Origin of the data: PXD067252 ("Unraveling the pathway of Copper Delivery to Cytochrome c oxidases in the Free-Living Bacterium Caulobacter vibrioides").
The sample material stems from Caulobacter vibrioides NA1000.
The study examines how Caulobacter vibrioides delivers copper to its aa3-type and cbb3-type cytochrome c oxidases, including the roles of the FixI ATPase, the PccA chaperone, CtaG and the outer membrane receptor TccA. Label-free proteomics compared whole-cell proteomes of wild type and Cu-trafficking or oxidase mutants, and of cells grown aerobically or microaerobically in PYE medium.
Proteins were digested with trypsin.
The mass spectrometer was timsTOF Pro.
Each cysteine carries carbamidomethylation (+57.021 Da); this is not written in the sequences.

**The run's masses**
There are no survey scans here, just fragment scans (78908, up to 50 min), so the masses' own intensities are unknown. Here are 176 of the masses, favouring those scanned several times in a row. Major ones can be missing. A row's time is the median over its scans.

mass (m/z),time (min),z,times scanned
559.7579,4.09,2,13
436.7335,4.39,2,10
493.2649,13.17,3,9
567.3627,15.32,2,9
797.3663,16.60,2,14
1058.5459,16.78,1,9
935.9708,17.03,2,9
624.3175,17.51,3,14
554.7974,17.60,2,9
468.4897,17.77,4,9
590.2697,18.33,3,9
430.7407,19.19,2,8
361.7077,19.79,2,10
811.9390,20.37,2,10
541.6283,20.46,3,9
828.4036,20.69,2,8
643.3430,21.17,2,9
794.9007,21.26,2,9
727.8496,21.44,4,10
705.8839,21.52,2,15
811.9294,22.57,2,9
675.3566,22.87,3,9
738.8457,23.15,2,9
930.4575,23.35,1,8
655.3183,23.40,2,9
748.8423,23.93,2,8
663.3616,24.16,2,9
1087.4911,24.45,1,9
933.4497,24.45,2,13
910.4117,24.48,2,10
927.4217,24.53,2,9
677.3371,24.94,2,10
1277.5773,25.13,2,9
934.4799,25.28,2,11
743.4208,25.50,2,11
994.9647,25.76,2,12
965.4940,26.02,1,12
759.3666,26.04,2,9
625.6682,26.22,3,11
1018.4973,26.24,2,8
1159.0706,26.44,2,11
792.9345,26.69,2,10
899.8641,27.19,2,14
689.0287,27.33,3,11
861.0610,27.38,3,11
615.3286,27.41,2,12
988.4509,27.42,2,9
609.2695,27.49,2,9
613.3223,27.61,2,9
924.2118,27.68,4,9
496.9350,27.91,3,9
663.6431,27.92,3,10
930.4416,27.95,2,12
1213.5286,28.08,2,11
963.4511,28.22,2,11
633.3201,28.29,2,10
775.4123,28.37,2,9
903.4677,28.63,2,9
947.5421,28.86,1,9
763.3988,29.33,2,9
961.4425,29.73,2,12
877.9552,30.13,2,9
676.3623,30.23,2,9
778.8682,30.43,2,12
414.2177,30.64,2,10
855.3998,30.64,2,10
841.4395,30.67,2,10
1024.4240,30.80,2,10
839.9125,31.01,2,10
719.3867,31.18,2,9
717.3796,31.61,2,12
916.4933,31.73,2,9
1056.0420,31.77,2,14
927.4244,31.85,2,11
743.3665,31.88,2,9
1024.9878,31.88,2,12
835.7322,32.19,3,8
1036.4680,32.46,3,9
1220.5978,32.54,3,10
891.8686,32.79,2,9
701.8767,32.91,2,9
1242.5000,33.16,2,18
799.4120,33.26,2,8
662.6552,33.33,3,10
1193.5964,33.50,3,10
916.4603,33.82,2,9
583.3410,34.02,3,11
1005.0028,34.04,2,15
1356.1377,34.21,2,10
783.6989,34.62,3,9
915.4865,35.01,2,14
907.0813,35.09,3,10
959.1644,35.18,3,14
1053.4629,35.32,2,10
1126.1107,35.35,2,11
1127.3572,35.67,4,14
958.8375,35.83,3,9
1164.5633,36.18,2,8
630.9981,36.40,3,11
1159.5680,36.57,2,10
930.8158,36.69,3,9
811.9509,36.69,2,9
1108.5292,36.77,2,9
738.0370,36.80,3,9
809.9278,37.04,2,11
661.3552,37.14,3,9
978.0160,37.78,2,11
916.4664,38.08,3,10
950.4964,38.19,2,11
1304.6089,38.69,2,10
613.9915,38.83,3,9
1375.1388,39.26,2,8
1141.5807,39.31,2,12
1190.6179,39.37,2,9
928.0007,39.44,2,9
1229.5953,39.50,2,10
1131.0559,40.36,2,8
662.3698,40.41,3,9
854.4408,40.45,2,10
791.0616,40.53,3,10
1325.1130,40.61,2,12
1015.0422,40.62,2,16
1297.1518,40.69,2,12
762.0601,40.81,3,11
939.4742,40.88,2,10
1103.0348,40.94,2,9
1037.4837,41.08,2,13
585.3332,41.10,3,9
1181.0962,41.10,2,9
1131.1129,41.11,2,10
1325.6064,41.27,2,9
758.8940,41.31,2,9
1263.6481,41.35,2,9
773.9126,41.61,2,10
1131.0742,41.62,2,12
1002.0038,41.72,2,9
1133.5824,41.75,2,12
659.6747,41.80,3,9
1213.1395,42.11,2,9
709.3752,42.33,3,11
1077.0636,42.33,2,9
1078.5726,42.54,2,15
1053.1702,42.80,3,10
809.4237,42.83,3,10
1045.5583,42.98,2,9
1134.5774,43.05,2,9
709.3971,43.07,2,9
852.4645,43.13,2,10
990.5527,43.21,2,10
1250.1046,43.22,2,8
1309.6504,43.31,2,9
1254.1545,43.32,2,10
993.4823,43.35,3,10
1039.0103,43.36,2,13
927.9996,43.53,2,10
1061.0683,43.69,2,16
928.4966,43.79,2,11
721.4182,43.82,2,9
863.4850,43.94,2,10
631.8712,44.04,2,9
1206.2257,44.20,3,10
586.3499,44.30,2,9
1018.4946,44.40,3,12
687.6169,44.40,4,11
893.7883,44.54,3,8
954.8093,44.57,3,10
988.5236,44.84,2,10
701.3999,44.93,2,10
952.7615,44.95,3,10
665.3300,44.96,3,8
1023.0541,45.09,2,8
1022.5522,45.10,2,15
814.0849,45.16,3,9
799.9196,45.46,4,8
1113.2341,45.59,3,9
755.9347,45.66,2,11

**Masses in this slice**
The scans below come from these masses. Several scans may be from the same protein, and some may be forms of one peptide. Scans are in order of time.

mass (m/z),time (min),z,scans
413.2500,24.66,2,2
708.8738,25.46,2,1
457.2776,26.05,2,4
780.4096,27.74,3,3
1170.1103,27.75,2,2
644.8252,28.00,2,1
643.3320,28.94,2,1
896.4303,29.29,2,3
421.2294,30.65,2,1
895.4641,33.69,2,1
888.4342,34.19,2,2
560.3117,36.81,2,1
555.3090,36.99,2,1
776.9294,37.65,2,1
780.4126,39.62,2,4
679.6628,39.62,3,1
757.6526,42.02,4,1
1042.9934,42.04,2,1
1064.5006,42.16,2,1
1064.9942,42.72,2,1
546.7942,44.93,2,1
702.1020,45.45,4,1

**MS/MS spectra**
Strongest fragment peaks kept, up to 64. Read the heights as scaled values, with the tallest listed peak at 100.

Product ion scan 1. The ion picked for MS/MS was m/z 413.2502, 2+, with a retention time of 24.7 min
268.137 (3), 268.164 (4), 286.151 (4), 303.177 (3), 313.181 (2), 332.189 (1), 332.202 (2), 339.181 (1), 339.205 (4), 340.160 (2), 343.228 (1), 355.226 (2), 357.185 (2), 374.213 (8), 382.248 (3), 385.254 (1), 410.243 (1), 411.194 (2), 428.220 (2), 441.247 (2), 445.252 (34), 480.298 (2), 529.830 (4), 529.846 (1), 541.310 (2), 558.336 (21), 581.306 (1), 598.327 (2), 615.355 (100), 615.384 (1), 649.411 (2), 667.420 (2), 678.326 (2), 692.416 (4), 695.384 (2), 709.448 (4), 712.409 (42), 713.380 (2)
Ions assigned: y2 +QR 303.177; y3 +A 374.213; y4 +A 445.252; y5 +L 558.336; y6 +G 615.355; y7 +P 712.409; b3 +LPG 268.164; y2-NH3 286.151; y3-NH3 357.185; y4-NH3 428.220; y5-NH3 541.310; y6-NH3 598.327; y7-NH3 695.384
Sequence: LPGLAAQR
ID confidence: 99%

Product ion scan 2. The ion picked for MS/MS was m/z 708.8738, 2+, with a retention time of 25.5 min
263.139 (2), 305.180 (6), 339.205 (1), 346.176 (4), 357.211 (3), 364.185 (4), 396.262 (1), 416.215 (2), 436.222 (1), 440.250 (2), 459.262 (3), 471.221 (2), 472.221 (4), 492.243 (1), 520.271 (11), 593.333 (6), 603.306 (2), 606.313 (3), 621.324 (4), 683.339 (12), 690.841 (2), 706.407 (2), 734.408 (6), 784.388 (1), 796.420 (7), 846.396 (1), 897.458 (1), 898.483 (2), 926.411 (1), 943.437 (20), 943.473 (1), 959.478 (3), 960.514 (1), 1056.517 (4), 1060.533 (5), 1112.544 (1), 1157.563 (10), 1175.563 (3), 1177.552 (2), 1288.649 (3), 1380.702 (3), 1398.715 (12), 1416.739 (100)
Ions assigned: y3 +TGK 305.180; y5 +SQ 520.271; y6 +Y 683.339; y7 +I 796.420; y8 +Y 959.478; y9 +T 1060.533; y10 +D 1175.563; y11 +L 1288.649; b3 +KLD 357.211; b5 +TY 621.324; b6 +I 734.408; b7 +Y 897.458; b9 +SQ 1112.544; y4-NH3 416.215; y10-H2O 1157.563; b3-H2O 339.205; b4-H2O 440.250; b5-H2O 603.306; a5 593.333; parent 1416.739; int(IYS-H2O) 346.176; int(IYS) 364.185; int(IYSQ) 492.243
Sequence: KLDTYIYSQTGK
ID confidence: 99%

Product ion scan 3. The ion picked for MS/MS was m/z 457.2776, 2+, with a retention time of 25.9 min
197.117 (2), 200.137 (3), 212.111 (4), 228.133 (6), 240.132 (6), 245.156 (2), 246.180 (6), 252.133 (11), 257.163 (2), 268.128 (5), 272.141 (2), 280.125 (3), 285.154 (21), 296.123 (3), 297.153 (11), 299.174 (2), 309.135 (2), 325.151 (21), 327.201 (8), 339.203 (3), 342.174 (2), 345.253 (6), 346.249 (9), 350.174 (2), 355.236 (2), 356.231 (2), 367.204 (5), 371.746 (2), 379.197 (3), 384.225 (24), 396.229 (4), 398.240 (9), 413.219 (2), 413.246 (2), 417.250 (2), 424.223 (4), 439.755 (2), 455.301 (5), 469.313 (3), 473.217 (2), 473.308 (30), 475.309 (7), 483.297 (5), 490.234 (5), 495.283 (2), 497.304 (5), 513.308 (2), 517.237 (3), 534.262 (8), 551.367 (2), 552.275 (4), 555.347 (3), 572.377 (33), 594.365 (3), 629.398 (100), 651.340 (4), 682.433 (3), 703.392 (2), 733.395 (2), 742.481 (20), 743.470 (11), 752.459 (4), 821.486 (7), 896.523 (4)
Ions assigned: y2 +VK 246.180; y3 +V 345.253; y4 +Q 473.308; y5 +V 572.377; y6 +G 629.398; y7 +L 742.481; y7 2+ 371.746; b3 +GNL 285.154; b4 +G 342.174; y5-NH3 555.347; b3-NH3 268.128; b4-NH3 325.151; b5-NH3 424.223; b6-NH3 552.275; b7-NH3 651.340; a3 257.163; int(NL) 228.133; int(VQV) 327.201; int(NLGV) 384.225; int(LGVQ) 398.240
Sequence: GNLGVQVVK
ID confidence: 99%

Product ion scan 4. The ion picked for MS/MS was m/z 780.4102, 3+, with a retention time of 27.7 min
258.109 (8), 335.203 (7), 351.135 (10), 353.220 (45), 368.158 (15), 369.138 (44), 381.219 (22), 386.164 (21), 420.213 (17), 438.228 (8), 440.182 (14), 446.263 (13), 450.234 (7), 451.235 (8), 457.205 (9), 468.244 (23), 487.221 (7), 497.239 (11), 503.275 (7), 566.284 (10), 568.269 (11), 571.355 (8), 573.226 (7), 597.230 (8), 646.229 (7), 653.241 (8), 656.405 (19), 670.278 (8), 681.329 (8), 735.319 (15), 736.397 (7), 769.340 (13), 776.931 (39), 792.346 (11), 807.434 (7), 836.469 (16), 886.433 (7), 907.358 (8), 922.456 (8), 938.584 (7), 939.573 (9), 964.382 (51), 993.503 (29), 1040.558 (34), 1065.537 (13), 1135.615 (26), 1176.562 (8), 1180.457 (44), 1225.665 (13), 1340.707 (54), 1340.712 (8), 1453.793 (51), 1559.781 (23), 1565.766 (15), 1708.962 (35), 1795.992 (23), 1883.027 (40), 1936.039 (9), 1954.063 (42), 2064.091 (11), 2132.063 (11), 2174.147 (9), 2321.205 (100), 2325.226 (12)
Ions assigned: y4 446.263; y6 +PI 656.405; y9 +PGK 938.584; y12 +GTE 1225.665; y13 +N(deam) 1340.707; y14 +I 1453.793; y15 2+ +V 776.931; y17 +GV 1708.962; y18 +S 1795.992; y19 +S 1883.027; y20 +A 1954.063; b2 +QE 258.109; b3 +Q 386.164; b4 +A 457.205; b9 886.433; y20-H2O 1936.039; y21-H2O 2064.091; b3-H2O 368.158; b3-NH3 369.138; b4-NH3 440.182; b7-H2O 670.278; b8-H2O 769.340
Sequence: QEQASSGVVIN(deam)GTEPGKPITPTK
ID confidence: 98%

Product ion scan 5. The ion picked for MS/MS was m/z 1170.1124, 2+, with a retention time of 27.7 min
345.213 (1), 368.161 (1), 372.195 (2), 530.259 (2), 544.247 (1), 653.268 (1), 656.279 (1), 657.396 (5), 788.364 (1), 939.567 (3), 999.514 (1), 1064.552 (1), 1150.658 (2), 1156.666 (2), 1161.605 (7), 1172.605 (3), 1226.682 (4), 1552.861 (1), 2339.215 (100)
Ions assigned: no assignments
Sequence: none found

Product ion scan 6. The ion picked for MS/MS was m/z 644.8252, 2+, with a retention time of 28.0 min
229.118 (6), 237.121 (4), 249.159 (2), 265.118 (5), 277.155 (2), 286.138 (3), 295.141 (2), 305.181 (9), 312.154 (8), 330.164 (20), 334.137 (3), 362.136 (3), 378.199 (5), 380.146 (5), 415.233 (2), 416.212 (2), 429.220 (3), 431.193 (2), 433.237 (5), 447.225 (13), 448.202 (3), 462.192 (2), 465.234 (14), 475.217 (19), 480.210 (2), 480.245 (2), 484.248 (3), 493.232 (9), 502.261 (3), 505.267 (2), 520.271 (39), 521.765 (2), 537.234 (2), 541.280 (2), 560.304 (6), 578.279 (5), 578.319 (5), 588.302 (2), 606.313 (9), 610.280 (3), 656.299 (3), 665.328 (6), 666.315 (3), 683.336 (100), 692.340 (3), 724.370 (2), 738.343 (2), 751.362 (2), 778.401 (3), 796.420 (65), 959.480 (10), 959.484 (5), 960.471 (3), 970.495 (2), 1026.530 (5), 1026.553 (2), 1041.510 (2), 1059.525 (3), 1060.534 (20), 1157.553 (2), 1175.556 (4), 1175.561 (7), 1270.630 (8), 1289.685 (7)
Against scan 2, this peptide measures about 128.10 Da lighter. Shared peaks include that scan's y3, y5, y6, y7, y8, y9 and y10. Shifted by that mass: scan 2's b3 to 229.118 (b2 here), b5 to 493.232 (b4 here), b6 to 606.313 (b5 here).
Ions assigned: y3 +TGK 305.181; y4 +Q 433.237; y5 +S 520.271; y6 +Y 683.336; y7 +I 796.420; y8 +Y 959.484; y8 2+ 480.245; y9 +T 1060.534; y10 +D 1175.556; b2 +LD 229.118; b3 +T 330.164; b4 +Y 493.232; b5 +I 606.313; y4-H2O 415.233; y4-NH3 416.212; y5-H2O 502.261; y6-H2O 665.328; y6-NH3 666.315; y7-H2O 778.401; y9-H2O 2+ 521.765; y10-H2O 1157.553; b3-H2O 312.154; b4-H2O 475.217; b5-H2O 588.302; b6-H2O 751.362; a4 465.234; a5 578.319; int(TY-CO) 237.121; int(YI-CO) 249.159; int(TY) 265.118; int(YI) 277.155; int(DTY-H2O) 362.136; int(TYI) 378.199; int(DTY) 380.146; int(YSQT) 480.210
Sequence: LDTYIYSQTGK
ID confidence: 99%

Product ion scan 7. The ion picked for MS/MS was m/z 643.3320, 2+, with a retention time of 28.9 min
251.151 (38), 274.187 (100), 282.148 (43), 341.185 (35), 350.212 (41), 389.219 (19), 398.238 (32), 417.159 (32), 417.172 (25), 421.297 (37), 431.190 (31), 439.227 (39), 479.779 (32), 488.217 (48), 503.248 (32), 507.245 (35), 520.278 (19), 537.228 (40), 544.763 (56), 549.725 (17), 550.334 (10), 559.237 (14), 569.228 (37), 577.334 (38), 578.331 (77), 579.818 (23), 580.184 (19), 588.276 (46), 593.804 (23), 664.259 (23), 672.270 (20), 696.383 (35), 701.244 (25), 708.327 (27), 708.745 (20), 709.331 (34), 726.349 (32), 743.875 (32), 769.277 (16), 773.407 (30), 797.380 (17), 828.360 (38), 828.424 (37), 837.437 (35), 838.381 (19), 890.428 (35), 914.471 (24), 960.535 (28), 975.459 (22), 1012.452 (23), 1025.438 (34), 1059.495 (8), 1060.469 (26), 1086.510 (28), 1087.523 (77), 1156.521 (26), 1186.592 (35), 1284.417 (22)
Ions assigned: y2 +VR 274.187; y3 +D 389.219; y6 +GDF 708.327; y9 +LHE 1087.523; y10 +V 1186.592; y10 2+ 593.804; b5 578.331; a5 550.334
Sequence: VVLHEGDFDVR
ID confidence: 95%

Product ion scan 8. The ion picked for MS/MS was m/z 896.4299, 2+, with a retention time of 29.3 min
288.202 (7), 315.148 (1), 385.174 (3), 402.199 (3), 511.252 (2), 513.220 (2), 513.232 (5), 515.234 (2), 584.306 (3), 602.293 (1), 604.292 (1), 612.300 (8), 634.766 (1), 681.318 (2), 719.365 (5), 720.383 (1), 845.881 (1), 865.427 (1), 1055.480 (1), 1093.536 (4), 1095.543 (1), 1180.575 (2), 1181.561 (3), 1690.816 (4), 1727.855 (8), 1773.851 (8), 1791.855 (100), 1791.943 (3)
Ions assigned: y2 +LR 288.202; y7 719.365; y11 1093.536; y12 +S 1180.575; y17 1690.816; b4 385.174; b5 +Q 513.232; b6 +V 612.300; b7-H2O 681.318; b11-H2O 1055.480; a6 584.306; parent 1791.855; int(PDAQV) 511.252
Sequence: TPDAQVSGM(ox)GLSGTADLR
ID confidence: 90%

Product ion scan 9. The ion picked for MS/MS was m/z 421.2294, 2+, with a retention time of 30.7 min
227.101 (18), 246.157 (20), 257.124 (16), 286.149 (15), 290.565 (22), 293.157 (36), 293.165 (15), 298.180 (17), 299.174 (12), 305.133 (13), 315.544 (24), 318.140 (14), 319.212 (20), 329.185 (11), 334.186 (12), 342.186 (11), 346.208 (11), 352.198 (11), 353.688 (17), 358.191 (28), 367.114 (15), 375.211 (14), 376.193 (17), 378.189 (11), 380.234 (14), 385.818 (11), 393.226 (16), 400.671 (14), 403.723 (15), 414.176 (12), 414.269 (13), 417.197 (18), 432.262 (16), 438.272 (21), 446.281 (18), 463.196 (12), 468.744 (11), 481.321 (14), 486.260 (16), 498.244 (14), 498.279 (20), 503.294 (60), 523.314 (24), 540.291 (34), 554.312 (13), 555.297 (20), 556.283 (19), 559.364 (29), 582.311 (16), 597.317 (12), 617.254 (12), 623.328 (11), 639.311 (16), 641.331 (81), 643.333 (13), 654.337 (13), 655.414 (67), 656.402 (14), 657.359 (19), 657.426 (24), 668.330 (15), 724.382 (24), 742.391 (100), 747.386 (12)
Ions assigned: y2 +AR 246.157; y3 +F 393.226; y4 +F 540.291; y5 +T 641.331; y6 +T 742.391; y3-NH3 376.193; y5-H2O 623.328; y6-H2O 724.382
Sequence: VTTFFAR
ID confidence: 90%

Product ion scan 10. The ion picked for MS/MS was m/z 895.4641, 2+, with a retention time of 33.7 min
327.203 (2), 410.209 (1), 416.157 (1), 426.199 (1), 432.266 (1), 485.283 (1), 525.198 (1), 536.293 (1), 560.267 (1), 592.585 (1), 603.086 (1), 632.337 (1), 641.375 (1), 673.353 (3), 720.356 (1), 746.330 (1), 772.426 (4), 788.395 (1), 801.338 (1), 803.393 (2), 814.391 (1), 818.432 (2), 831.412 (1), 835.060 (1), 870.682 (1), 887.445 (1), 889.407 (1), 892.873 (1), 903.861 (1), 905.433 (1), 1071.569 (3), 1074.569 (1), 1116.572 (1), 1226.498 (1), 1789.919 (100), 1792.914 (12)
Ions assigned: y6 632.337; y8 +VS 818.432; y16 2+ 831.412; b5 560.267; b6 +I 673.353; b7 +V 772.426; b10 +EAV 1071.569; b10 2+ 536.293; parent 1789.919
Sequence: KNETSIVEAVSAEDIGK
ID confidence: 90%

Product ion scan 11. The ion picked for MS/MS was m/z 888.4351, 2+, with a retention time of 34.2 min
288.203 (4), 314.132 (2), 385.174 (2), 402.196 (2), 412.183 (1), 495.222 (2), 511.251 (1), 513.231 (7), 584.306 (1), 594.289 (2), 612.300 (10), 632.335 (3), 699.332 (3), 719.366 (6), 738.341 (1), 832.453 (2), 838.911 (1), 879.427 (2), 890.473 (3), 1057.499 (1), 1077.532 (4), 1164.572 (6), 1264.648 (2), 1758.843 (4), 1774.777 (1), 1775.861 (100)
Compared with scan 8, the neutral mass is about 15.99 Da lighter. The peaks in common include that scan's b4, b5, b6, y2 and y7. Shifted by that mass: that scan's y11 to 1077.532, y12 to 1164.572.
Ions assigned: y2 +LR 288.203; y6 632.335; y7 +S 719.366; y8 +L 832.453; y11 +GMG 1077.532; y12 +S 1164.572; b3 +TPD 314.132; b4 +A 385.174; b5 +Q 513.231; b6 +V 612.300; b7 +S 699.332; b11 1057.499; b5-H2O 495.222; b6-H2O 594.289; b8-H2O 738.341; a6 584.306; parent-H2O 2+ 879.427; parent 1775.861; int(PDAQ) 412.183; int(PDAQV) 511.251
Sequence: TPDAQVSGMGLSGTADLR
ID confidence: 99%

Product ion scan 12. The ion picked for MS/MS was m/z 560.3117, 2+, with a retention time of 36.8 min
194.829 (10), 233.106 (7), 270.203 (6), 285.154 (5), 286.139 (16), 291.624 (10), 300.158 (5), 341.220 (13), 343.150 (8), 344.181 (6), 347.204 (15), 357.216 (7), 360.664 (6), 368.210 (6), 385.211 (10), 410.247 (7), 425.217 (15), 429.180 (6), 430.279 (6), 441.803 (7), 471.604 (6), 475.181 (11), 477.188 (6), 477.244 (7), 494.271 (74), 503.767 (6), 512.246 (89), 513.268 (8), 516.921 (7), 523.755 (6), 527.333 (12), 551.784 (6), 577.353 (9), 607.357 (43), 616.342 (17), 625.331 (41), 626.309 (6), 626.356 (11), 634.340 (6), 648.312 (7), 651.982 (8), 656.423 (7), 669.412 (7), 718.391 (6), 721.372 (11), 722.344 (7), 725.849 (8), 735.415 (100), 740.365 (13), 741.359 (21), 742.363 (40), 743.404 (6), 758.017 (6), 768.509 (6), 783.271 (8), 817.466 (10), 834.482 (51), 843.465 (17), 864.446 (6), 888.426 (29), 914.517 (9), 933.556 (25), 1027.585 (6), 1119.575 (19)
Ions assigned: y3 +ATR 347.204; y4 +F 494.271; y5 +L 607.357; y6 +Q 735.415; y6 2+ 368.210; y7 +V 834.482; y8 +V 933.556; b3 +GEV 286.139; b4 +V 385.211; b5 +Q 513.268; b6 +L 626.356; y4-NH3 477.244; y6-NH3 718.391; y7-NH3 817.466; a4 357.216; int(VQL) 341.220
Sequence: GEVVQLFATR
ID confidence: 99%

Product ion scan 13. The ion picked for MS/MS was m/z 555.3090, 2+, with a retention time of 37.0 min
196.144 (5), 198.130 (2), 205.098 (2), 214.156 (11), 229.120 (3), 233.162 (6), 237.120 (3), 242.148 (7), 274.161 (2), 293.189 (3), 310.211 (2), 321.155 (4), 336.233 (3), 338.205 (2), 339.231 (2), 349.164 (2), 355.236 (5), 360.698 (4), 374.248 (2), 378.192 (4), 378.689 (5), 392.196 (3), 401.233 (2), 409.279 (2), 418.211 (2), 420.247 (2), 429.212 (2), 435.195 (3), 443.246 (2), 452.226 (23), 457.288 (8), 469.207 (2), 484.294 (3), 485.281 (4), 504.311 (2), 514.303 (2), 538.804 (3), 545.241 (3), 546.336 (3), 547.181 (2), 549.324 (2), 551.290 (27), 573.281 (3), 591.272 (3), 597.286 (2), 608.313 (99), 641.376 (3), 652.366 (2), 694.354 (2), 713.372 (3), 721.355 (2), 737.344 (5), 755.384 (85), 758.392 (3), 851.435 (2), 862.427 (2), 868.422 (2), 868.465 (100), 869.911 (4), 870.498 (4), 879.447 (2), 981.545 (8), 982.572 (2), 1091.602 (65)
Ions assigned: y3 +NYR 452.226; y4 +V 551.290; y5 +G 608.313; y6 +F 755.384; y6 2+ 378.192; y7 +L 868.465; y8 +I 981.545; b2 +QI 242.148; b3 +L 355.236; y2-NH3 321.155; y3-NH3 435.195; y7-NH3 851.435; b3-NH3 338.205; b4-H2O 484.294; b4-NH3 485.281; b6-NH3 641.376; a2 214.156; int(FG) 205.098
Sequence: QILFGVNYR
ID confidence: 99%

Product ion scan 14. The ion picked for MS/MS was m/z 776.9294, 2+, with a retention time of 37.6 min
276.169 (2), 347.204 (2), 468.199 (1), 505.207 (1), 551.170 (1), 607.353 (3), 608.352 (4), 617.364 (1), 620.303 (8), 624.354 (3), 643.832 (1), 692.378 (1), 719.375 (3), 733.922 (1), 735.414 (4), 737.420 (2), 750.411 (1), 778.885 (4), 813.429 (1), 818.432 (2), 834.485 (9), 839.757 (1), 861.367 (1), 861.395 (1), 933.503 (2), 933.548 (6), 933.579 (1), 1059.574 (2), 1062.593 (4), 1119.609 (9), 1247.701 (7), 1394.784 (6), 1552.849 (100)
Against scan 12, this peptide measures about 433.24 Da heavier. Shared peaks include that scan's y3, y5, y6, y7 and y8. Moved by the same mass: that scan's b3 to 719.375 (b7 here), b4 to 818.432 (b8 here), b6 to 1059.574 (b10 here).
Ions assigned: y2 +TR 276.169; y3 +A 347.204; y5 +LF 607.353; y6 +Q 735.414; y7 +V 834.485; y8 +V 933.548; y9 +E 1062.593; y10 +G 1119.609; y11 +K 1247.701; y11 2+ 624.354; y12 +F 1394.784; b6 620.303; b7 +V 719.375; b8 +V 818.432; b10 +QL 1059.574; parent 1552.849
Sequence: SAFKGEVVQLFATR
ID confidence: 99%

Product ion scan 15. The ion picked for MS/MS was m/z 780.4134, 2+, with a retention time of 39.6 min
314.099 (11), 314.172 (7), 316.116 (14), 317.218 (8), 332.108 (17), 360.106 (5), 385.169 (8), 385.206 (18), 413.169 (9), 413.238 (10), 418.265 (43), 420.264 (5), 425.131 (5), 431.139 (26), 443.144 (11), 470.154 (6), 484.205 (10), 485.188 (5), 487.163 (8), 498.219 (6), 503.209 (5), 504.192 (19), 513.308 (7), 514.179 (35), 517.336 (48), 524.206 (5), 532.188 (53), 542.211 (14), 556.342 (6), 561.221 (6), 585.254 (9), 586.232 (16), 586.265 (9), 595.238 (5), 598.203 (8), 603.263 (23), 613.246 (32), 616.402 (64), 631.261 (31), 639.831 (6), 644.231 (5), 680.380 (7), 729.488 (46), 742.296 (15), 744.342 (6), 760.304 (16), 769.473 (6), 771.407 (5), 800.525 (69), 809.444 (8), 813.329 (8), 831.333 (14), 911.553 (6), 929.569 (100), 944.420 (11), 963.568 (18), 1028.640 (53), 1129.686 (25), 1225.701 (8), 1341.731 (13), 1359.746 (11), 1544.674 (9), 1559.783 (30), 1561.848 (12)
Ions assigned: y3 +GIK 317.218; y4 +T 418.265; y5 +V 517.336; y6 +V 616.402; y7 +I 729.488; y8 +A 800.525; y9 +E 929.569; y10 +V 1028.640; y11 +T 1129.686; y13 +DD 1359.746; y13 2+ 680.380; b3 +AED 316.116; b4 +D 431.139; b5 +T 532.188; b6 +V 631.261; b7 +E 760.304; b8 +A 831.333; b9 +I 944.420; y9-H2O 911.553; y11-H2O 2+ 556.342; y13-H2O 1341.731; b5-H2O 514.179; b6-H2O 613.246; b7-H2O 742.296; b8-H2O 813.329; a5 504.192; a6 603.263; parent-H2O 2+ 771.407; int(DDT-H2O) 314.099; int(EAI) 314.172; int(DDT) 332.108; int(EDD) 360.106; int(VEAI) 413.238
Sequence: AEDDTVEAIVVTGIK
ID confidence: 99%

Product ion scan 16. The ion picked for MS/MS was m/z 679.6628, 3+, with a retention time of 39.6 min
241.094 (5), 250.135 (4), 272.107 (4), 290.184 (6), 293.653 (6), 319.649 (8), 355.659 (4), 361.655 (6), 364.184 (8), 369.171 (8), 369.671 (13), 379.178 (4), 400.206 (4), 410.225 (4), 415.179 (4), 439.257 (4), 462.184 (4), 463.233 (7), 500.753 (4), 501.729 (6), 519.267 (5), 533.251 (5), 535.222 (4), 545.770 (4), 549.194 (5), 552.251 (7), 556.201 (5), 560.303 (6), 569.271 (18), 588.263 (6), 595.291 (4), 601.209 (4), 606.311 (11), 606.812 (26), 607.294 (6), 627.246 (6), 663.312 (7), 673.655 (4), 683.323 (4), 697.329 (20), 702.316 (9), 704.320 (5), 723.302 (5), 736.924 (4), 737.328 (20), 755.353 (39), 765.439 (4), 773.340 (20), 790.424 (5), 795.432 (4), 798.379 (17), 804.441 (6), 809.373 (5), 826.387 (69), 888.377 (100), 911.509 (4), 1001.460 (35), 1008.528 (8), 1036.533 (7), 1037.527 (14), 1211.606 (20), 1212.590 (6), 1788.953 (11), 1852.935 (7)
Ions assigned: y4 588.263; y5 +N 702.316; y6 +A 773.340; y7 +D 888.377; y8 +L 1001.460; y10 +PI 1211.606; y10 2+ 606.311; b4 569.271; b5 +W 755.353; b6 +A 826.387; b8 +PI 1036.533; b4-NH3 552.251; b5-H2O 737.328; b5-H2O 2+ 369.171; b5-NH3 2+ 369.671; b6-NH3 809.373; b13-NH3 2+ 798.379; a8 1008.528; parent-H2O 3+ 673.655; int(PILD) 439.257; int(NYYD) 556.201
Sequence: KYYNWAPILDANYYDK
ID confidence: 99%

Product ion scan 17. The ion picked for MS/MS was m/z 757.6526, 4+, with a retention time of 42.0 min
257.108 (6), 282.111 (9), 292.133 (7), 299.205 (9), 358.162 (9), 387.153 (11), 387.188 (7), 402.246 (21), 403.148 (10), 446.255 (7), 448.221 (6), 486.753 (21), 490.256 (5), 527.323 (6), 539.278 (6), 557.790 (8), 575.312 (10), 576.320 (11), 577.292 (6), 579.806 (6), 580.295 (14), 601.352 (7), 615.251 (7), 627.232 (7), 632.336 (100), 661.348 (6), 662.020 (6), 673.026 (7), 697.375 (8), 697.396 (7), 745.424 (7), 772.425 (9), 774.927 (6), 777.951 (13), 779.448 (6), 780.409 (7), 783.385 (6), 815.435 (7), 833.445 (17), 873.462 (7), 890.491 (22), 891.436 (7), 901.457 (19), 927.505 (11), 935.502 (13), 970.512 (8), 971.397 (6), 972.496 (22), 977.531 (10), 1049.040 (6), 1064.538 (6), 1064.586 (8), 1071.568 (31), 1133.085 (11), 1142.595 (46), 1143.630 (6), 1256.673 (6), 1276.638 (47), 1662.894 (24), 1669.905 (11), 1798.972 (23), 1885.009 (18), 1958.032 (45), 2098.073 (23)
Ions assigned: y5 575.312; y6 +G 632.336; y7 +I 745.424; y12 1256.673; y15 2+ +IGK 777.951; y16 +D 1669.905; y17 +E 1798.972; y18 2+ +A 935.502; b7 772.425; b8 +E 901.457; b9 +A 972.496; b9 2+ 486.753; b10 +V 1071.568; b11 2+ +S 579.806; b18 1885.009; b19 3+ +P 661.348; b20 2+ +D 1049.040; y8-NH3 815.435; y19-NH3 2+ 970.512; b22-H2O 2+ 1133.085; a8 873.462; int(IGK) 299.205; int(EDI) 358.162; int(EAVS) 387.188; int(SAED) 403.148
Sequence: KNETSIVEAVSAEDIGKLPDVSIGESIAR
ID confidence: 99%

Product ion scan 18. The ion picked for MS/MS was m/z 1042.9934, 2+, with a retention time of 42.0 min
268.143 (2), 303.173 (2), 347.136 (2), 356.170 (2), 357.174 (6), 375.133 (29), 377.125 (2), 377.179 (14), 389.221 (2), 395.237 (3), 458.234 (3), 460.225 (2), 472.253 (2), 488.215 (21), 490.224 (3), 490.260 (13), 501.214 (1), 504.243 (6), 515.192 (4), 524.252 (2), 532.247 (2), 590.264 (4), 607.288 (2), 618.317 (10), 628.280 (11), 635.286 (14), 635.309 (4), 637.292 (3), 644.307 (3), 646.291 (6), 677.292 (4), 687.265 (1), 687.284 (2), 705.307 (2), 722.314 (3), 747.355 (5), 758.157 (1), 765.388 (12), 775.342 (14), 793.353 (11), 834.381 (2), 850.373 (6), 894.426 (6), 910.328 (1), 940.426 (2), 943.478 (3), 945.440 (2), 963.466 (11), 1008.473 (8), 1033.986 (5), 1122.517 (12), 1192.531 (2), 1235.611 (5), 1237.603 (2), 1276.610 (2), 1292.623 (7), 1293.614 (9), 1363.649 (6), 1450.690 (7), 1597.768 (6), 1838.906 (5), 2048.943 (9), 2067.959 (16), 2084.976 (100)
Ions assigned: y3 +SDR 377.179; y4 +L 490.260; y5 +Q 618.317; y6 +F 765.388; y7 +E 894.426; y8 +N 1008.473; y9 +N 1122.517; y10 +L 1235.611; y11 +G 1292.623; y12 +A 1363.649; y13 +S 1450.690; y14 +F 1597.768; y16 +QL 1838.906; b3 +MDQ 375.133; b4 +L 488.215; b5 +F 635.286; b6 +S 722.314; b7 +A 793.353; b8 +G 850.373; b9 +L 963.466; y4-H2O 472.253; b7-H2O 775.342; b9-H2O 945.440; a3 347.136; a4 460.225; a5 607.288; parent-H2O 2+ 1033.986; parent 2084.976; int(DQL) 357.174; int(QLF) 389.221; int(DQLF) 504.243
Sequence: MDQLFSAGLNNEFQLSDR
ID confidence: 99%

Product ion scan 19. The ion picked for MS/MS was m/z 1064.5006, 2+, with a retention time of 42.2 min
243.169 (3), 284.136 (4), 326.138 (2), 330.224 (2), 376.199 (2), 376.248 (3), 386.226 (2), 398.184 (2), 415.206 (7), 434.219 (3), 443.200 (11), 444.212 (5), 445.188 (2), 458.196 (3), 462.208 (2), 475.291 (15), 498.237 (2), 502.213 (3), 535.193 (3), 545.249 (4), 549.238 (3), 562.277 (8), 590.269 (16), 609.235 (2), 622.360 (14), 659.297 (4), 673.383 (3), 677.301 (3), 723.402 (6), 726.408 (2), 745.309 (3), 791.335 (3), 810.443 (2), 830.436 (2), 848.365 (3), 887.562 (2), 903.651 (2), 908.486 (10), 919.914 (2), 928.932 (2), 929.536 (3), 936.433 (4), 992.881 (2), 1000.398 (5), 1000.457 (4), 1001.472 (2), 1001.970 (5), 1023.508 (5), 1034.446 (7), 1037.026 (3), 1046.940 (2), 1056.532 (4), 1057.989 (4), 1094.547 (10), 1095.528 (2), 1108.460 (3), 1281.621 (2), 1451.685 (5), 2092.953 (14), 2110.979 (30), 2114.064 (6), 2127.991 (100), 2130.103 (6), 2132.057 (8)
Ions assigned: y4 475.291; y5 +F 622.360; y6 +T 723.402; y8 +NA 908.486; y9 +D 1023.508; y10 +A 1094.547; y13 +NGW 1451.685; y16 2+ +WFS 936.433; y17 2+ +Q 1000.457; b4 443.200; b5 +F 590.269; b6 +S 677.301; b7 +N 791.335; b8 +G 848.365; b9 +W 1034.446; y2-NH3 243.169; b6-H2O 659.297; a4 415.206; a5 562.277; parent 2127.991
Sequence: GAQWFSNGWADNATFTNIK
ID confidence: 99%

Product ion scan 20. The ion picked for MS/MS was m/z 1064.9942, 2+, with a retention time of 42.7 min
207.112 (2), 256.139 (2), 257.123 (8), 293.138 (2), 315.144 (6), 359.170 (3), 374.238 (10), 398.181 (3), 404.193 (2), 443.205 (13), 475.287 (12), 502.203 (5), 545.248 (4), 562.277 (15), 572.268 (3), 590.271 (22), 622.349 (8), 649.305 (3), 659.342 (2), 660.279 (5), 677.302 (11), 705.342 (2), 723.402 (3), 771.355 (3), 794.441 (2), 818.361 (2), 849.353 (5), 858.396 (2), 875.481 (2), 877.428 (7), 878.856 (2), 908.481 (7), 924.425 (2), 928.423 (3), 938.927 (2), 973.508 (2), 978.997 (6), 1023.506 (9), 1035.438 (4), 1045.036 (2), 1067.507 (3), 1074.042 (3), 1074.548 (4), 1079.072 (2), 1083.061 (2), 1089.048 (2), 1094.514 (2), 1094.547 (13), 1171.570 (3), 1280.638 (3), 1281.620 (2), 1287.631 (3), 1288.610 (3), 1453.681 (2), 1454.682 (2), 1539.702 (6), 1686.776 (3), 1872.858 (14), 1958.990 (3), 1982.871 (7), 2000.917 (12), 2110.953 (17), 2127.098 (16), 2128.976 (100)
Compared with scan 19, this peptide measures about 0.99 Da heavier. The peaks in common include that scan's b5, b6, y4, y5, y6, y8, y9 and y10. Moved by the same mass: that scan's b8 to 849.353, b9 to 1035.438.
Ions assigned: y3 +NIK 374.238; y4 +T 475.287; y5 +F 622.349; y6 +T 723.402; y7 +A 794.441; y8 +N 908.481; y9 +D 1023.506; y10 +A 1094.547; y11 +W 1280.638; y14 +SN(deam)G 1539.702; y15 +F 1686.776; y16 +W 1872.858; y17 +Q 2000.917; b3 +GAQ 257.123; b4 +W 443.205; b5 +F 590.271; b6 +S 677.302; b8 +N(deam)G 849.353; b9 +W 1035.438; b18 1982.871; y16-NH3 2+ 928.423; b5-H2O 572.268; b6-NH3 660.279; a5 562.277; a6 649.305; parent 2128.976; int(QW) 315.144
Sequence: GAQWFSN(deam)GWADNATFTNIK
ID confidence: 95%

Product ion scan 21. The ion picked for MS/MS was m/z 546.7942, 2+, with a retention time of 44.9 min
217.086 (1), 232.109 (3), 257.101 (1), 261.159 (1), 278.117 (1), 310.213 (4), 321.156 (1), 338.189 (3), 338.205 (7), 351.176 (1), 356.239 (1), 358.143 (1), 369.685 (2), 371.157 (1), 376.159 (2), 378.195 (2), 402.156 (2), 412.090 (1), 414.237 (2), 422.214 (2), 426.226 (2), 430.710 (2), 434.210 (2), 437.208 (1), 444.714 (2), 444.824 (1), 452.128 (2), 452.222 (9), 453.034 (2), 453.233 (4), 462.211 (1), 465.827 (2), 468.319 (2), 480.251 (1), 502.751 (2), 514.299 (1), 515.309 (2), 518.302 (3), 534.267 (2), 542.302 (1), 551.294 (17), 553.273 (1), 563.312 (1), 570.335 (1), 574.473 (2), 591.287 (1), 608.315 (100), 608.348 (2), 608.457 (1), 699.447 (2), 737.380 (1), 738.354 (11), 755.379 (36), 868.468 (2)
Against scan 13, the neutral mass is about 17.03 Da lighter. Recurring here: scan 13's y3, y4, y5, y6, y6 2+ and y7. Moved by the same mass: scan 13's b3 to 338.205.
Ions assigned: y3 +NYR 452.222; y4 +V 551.294; y5 +G 608.315; y6 +F 755.379; y6 2+ 378.195; y7 +L 868.468; b3 +(pyro)-QIL 338.205; b5 +FG 542.302; y2-NH3 321.156; y4-NH3 534.267; y5-NH3 591.287; y6-NH3 738.354; y6-NH3 2+ 369.685; y7-NH3 2+ 426.226; a3 310.213; a5 514.299; int(LF) 261.159
Sequence: (pyro)-QILFGVNYR
ID confidence: 99%

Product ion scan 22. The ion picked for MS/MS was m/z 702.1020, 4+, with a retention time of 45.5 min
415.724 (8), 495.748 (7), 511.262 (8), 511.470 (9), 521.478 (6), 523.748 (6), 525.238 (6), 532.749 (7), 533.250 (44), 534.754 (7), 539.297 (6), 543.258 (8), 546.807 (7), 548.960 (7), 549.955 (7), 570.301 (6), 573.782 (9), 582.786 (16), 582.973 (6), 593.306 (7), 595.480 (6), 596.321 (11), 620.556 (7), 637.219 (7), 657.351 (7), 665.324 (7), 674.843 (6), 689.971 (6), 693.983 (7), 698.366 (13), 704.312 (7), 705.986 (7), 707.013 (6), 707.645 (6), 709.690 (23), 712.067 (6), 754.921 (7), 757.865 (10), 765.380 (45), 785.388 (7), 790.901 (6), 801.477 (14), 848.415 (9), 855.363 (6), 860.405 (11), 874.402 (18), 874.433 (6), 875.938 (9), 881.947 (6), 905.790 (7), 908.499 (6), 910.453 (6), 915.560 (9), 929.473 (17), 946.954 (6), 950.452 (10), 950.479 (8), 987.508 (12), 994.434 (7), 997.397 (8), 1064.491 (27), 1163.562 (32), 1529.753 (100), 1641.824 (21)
Ions assigned: y6 596.321; y9 +IYD 987.508; y14 1529.753; y14 2+ 765.380; y22 4+ 620.556; b7 848.415; b9 +TD 1064.491; b9 2+ 532.749; b10 +V 1163.562; b9-H2O 2+ 523.748; int(PSMNL) 543.258
Sequence: INVKDDYTDVLPSMNLIYDLGGGHR
ID confidence: 90%

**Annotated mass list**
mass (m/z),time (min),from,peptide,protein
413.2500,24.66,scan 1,LPGLAAQR,TonB-dependent receptor (A0A0H3CAE7)
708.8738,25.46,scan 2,KLDTYIYSQTGK,TonB-dependent receptor (A0A0H3CAE7)
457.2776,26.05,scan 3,GNLGVQVVK,TonB-dependent receptor (A0A0H3CAE7)
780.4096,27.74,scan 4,QEQASSGVVIN(deam)GTEPGKPITPTK,TonB-dependent receptor (A0A0H3CAE7)
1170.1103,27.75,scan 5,unassigned,-
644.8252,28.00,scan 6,LDTYIYSQTGK,TonB-dependent receptor (A0A0H3CAE7)
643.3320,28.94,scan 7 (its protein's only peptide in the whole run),VVLHEGDFDVR,SOUL domain heme-binding protein (A0A0H3C9K4) (rests on one peptide)
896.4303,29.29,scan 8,TPDAQVSGM(ox)GLSGTADLR,TonB-dependent receptor (A0A0H3CAE7)
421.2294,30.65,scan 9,VTTFFAR,TonB-dependent receptor (A0A0H3CAE7)
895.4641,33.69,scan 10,KNETSIVEAVSAEDIGK,TonB-dependent receptor (A0A0H3CAE7)
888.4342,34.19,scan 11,TPDAQVSGMGLSGTADLR,TonB-dependent receptor (A0A0H3CAE7)
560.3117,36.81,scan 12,GEVVQLFATR,TonB-dependent receptor (A0A0H3CAE7)
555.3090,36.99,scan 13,QILFGVNYR,TonB-dependent receptor (A0A0H3CAE7)
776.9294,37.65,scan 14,SAFKGEVVQLFATR,TonB-dependent receptor (A0A0H3CAE7)
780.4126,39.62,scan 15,AEDDTVEAIVVTGIK,TonB-dependent receptor (A0A0H3CAE7)
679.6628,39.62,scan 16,KYYNWAPILDANYYDK,TonB-dependent receptor (A0A0H3CAE7)
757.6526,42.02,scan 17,KNETSIVEAVSAEDIGKLPDVSIGESIAR,TonB-dependent receptor (A0A0H3CAE7)
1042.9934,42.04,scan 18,MDQLFSAGLNNEFQLSDR,TonB-dependent receptor (A0A0H3CAE7)
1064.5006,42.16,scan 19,GAQWFSNGWADNATFTNIK,TonB-dependent receptor (A0A0H3CAE7)
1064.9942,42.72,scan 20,GAQWFSN(deam)GWADNATFTNIK,TonB-dependent receptor (A0A0H3CAE7)
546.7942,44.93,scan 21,(pyro)-QILFGVNYR,TonB-dependent receptor (A0A0H3CAE7)
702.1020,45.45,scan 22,INVKDDYTDVLPSMNLIYDLGGGHR,TonB-dependent receptor (A0A0H3CAE7)

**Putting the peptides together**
- Scans 1, 2, 3, 4, 6, 8, 9, 10, 11, 12, 13, 14, 15, 16, 17, 18, 19, 20, 21 and 22: 17 peptides of TonB-dependent receptor (CCNA_01830, A0A0H3CAE7). These scans cover residues 46-60, 71-107, 161-178, 317-335, 365-382, 557-572, 580-586, 596-652, 735-746, 861-874 and 944-952 of its 953 residues.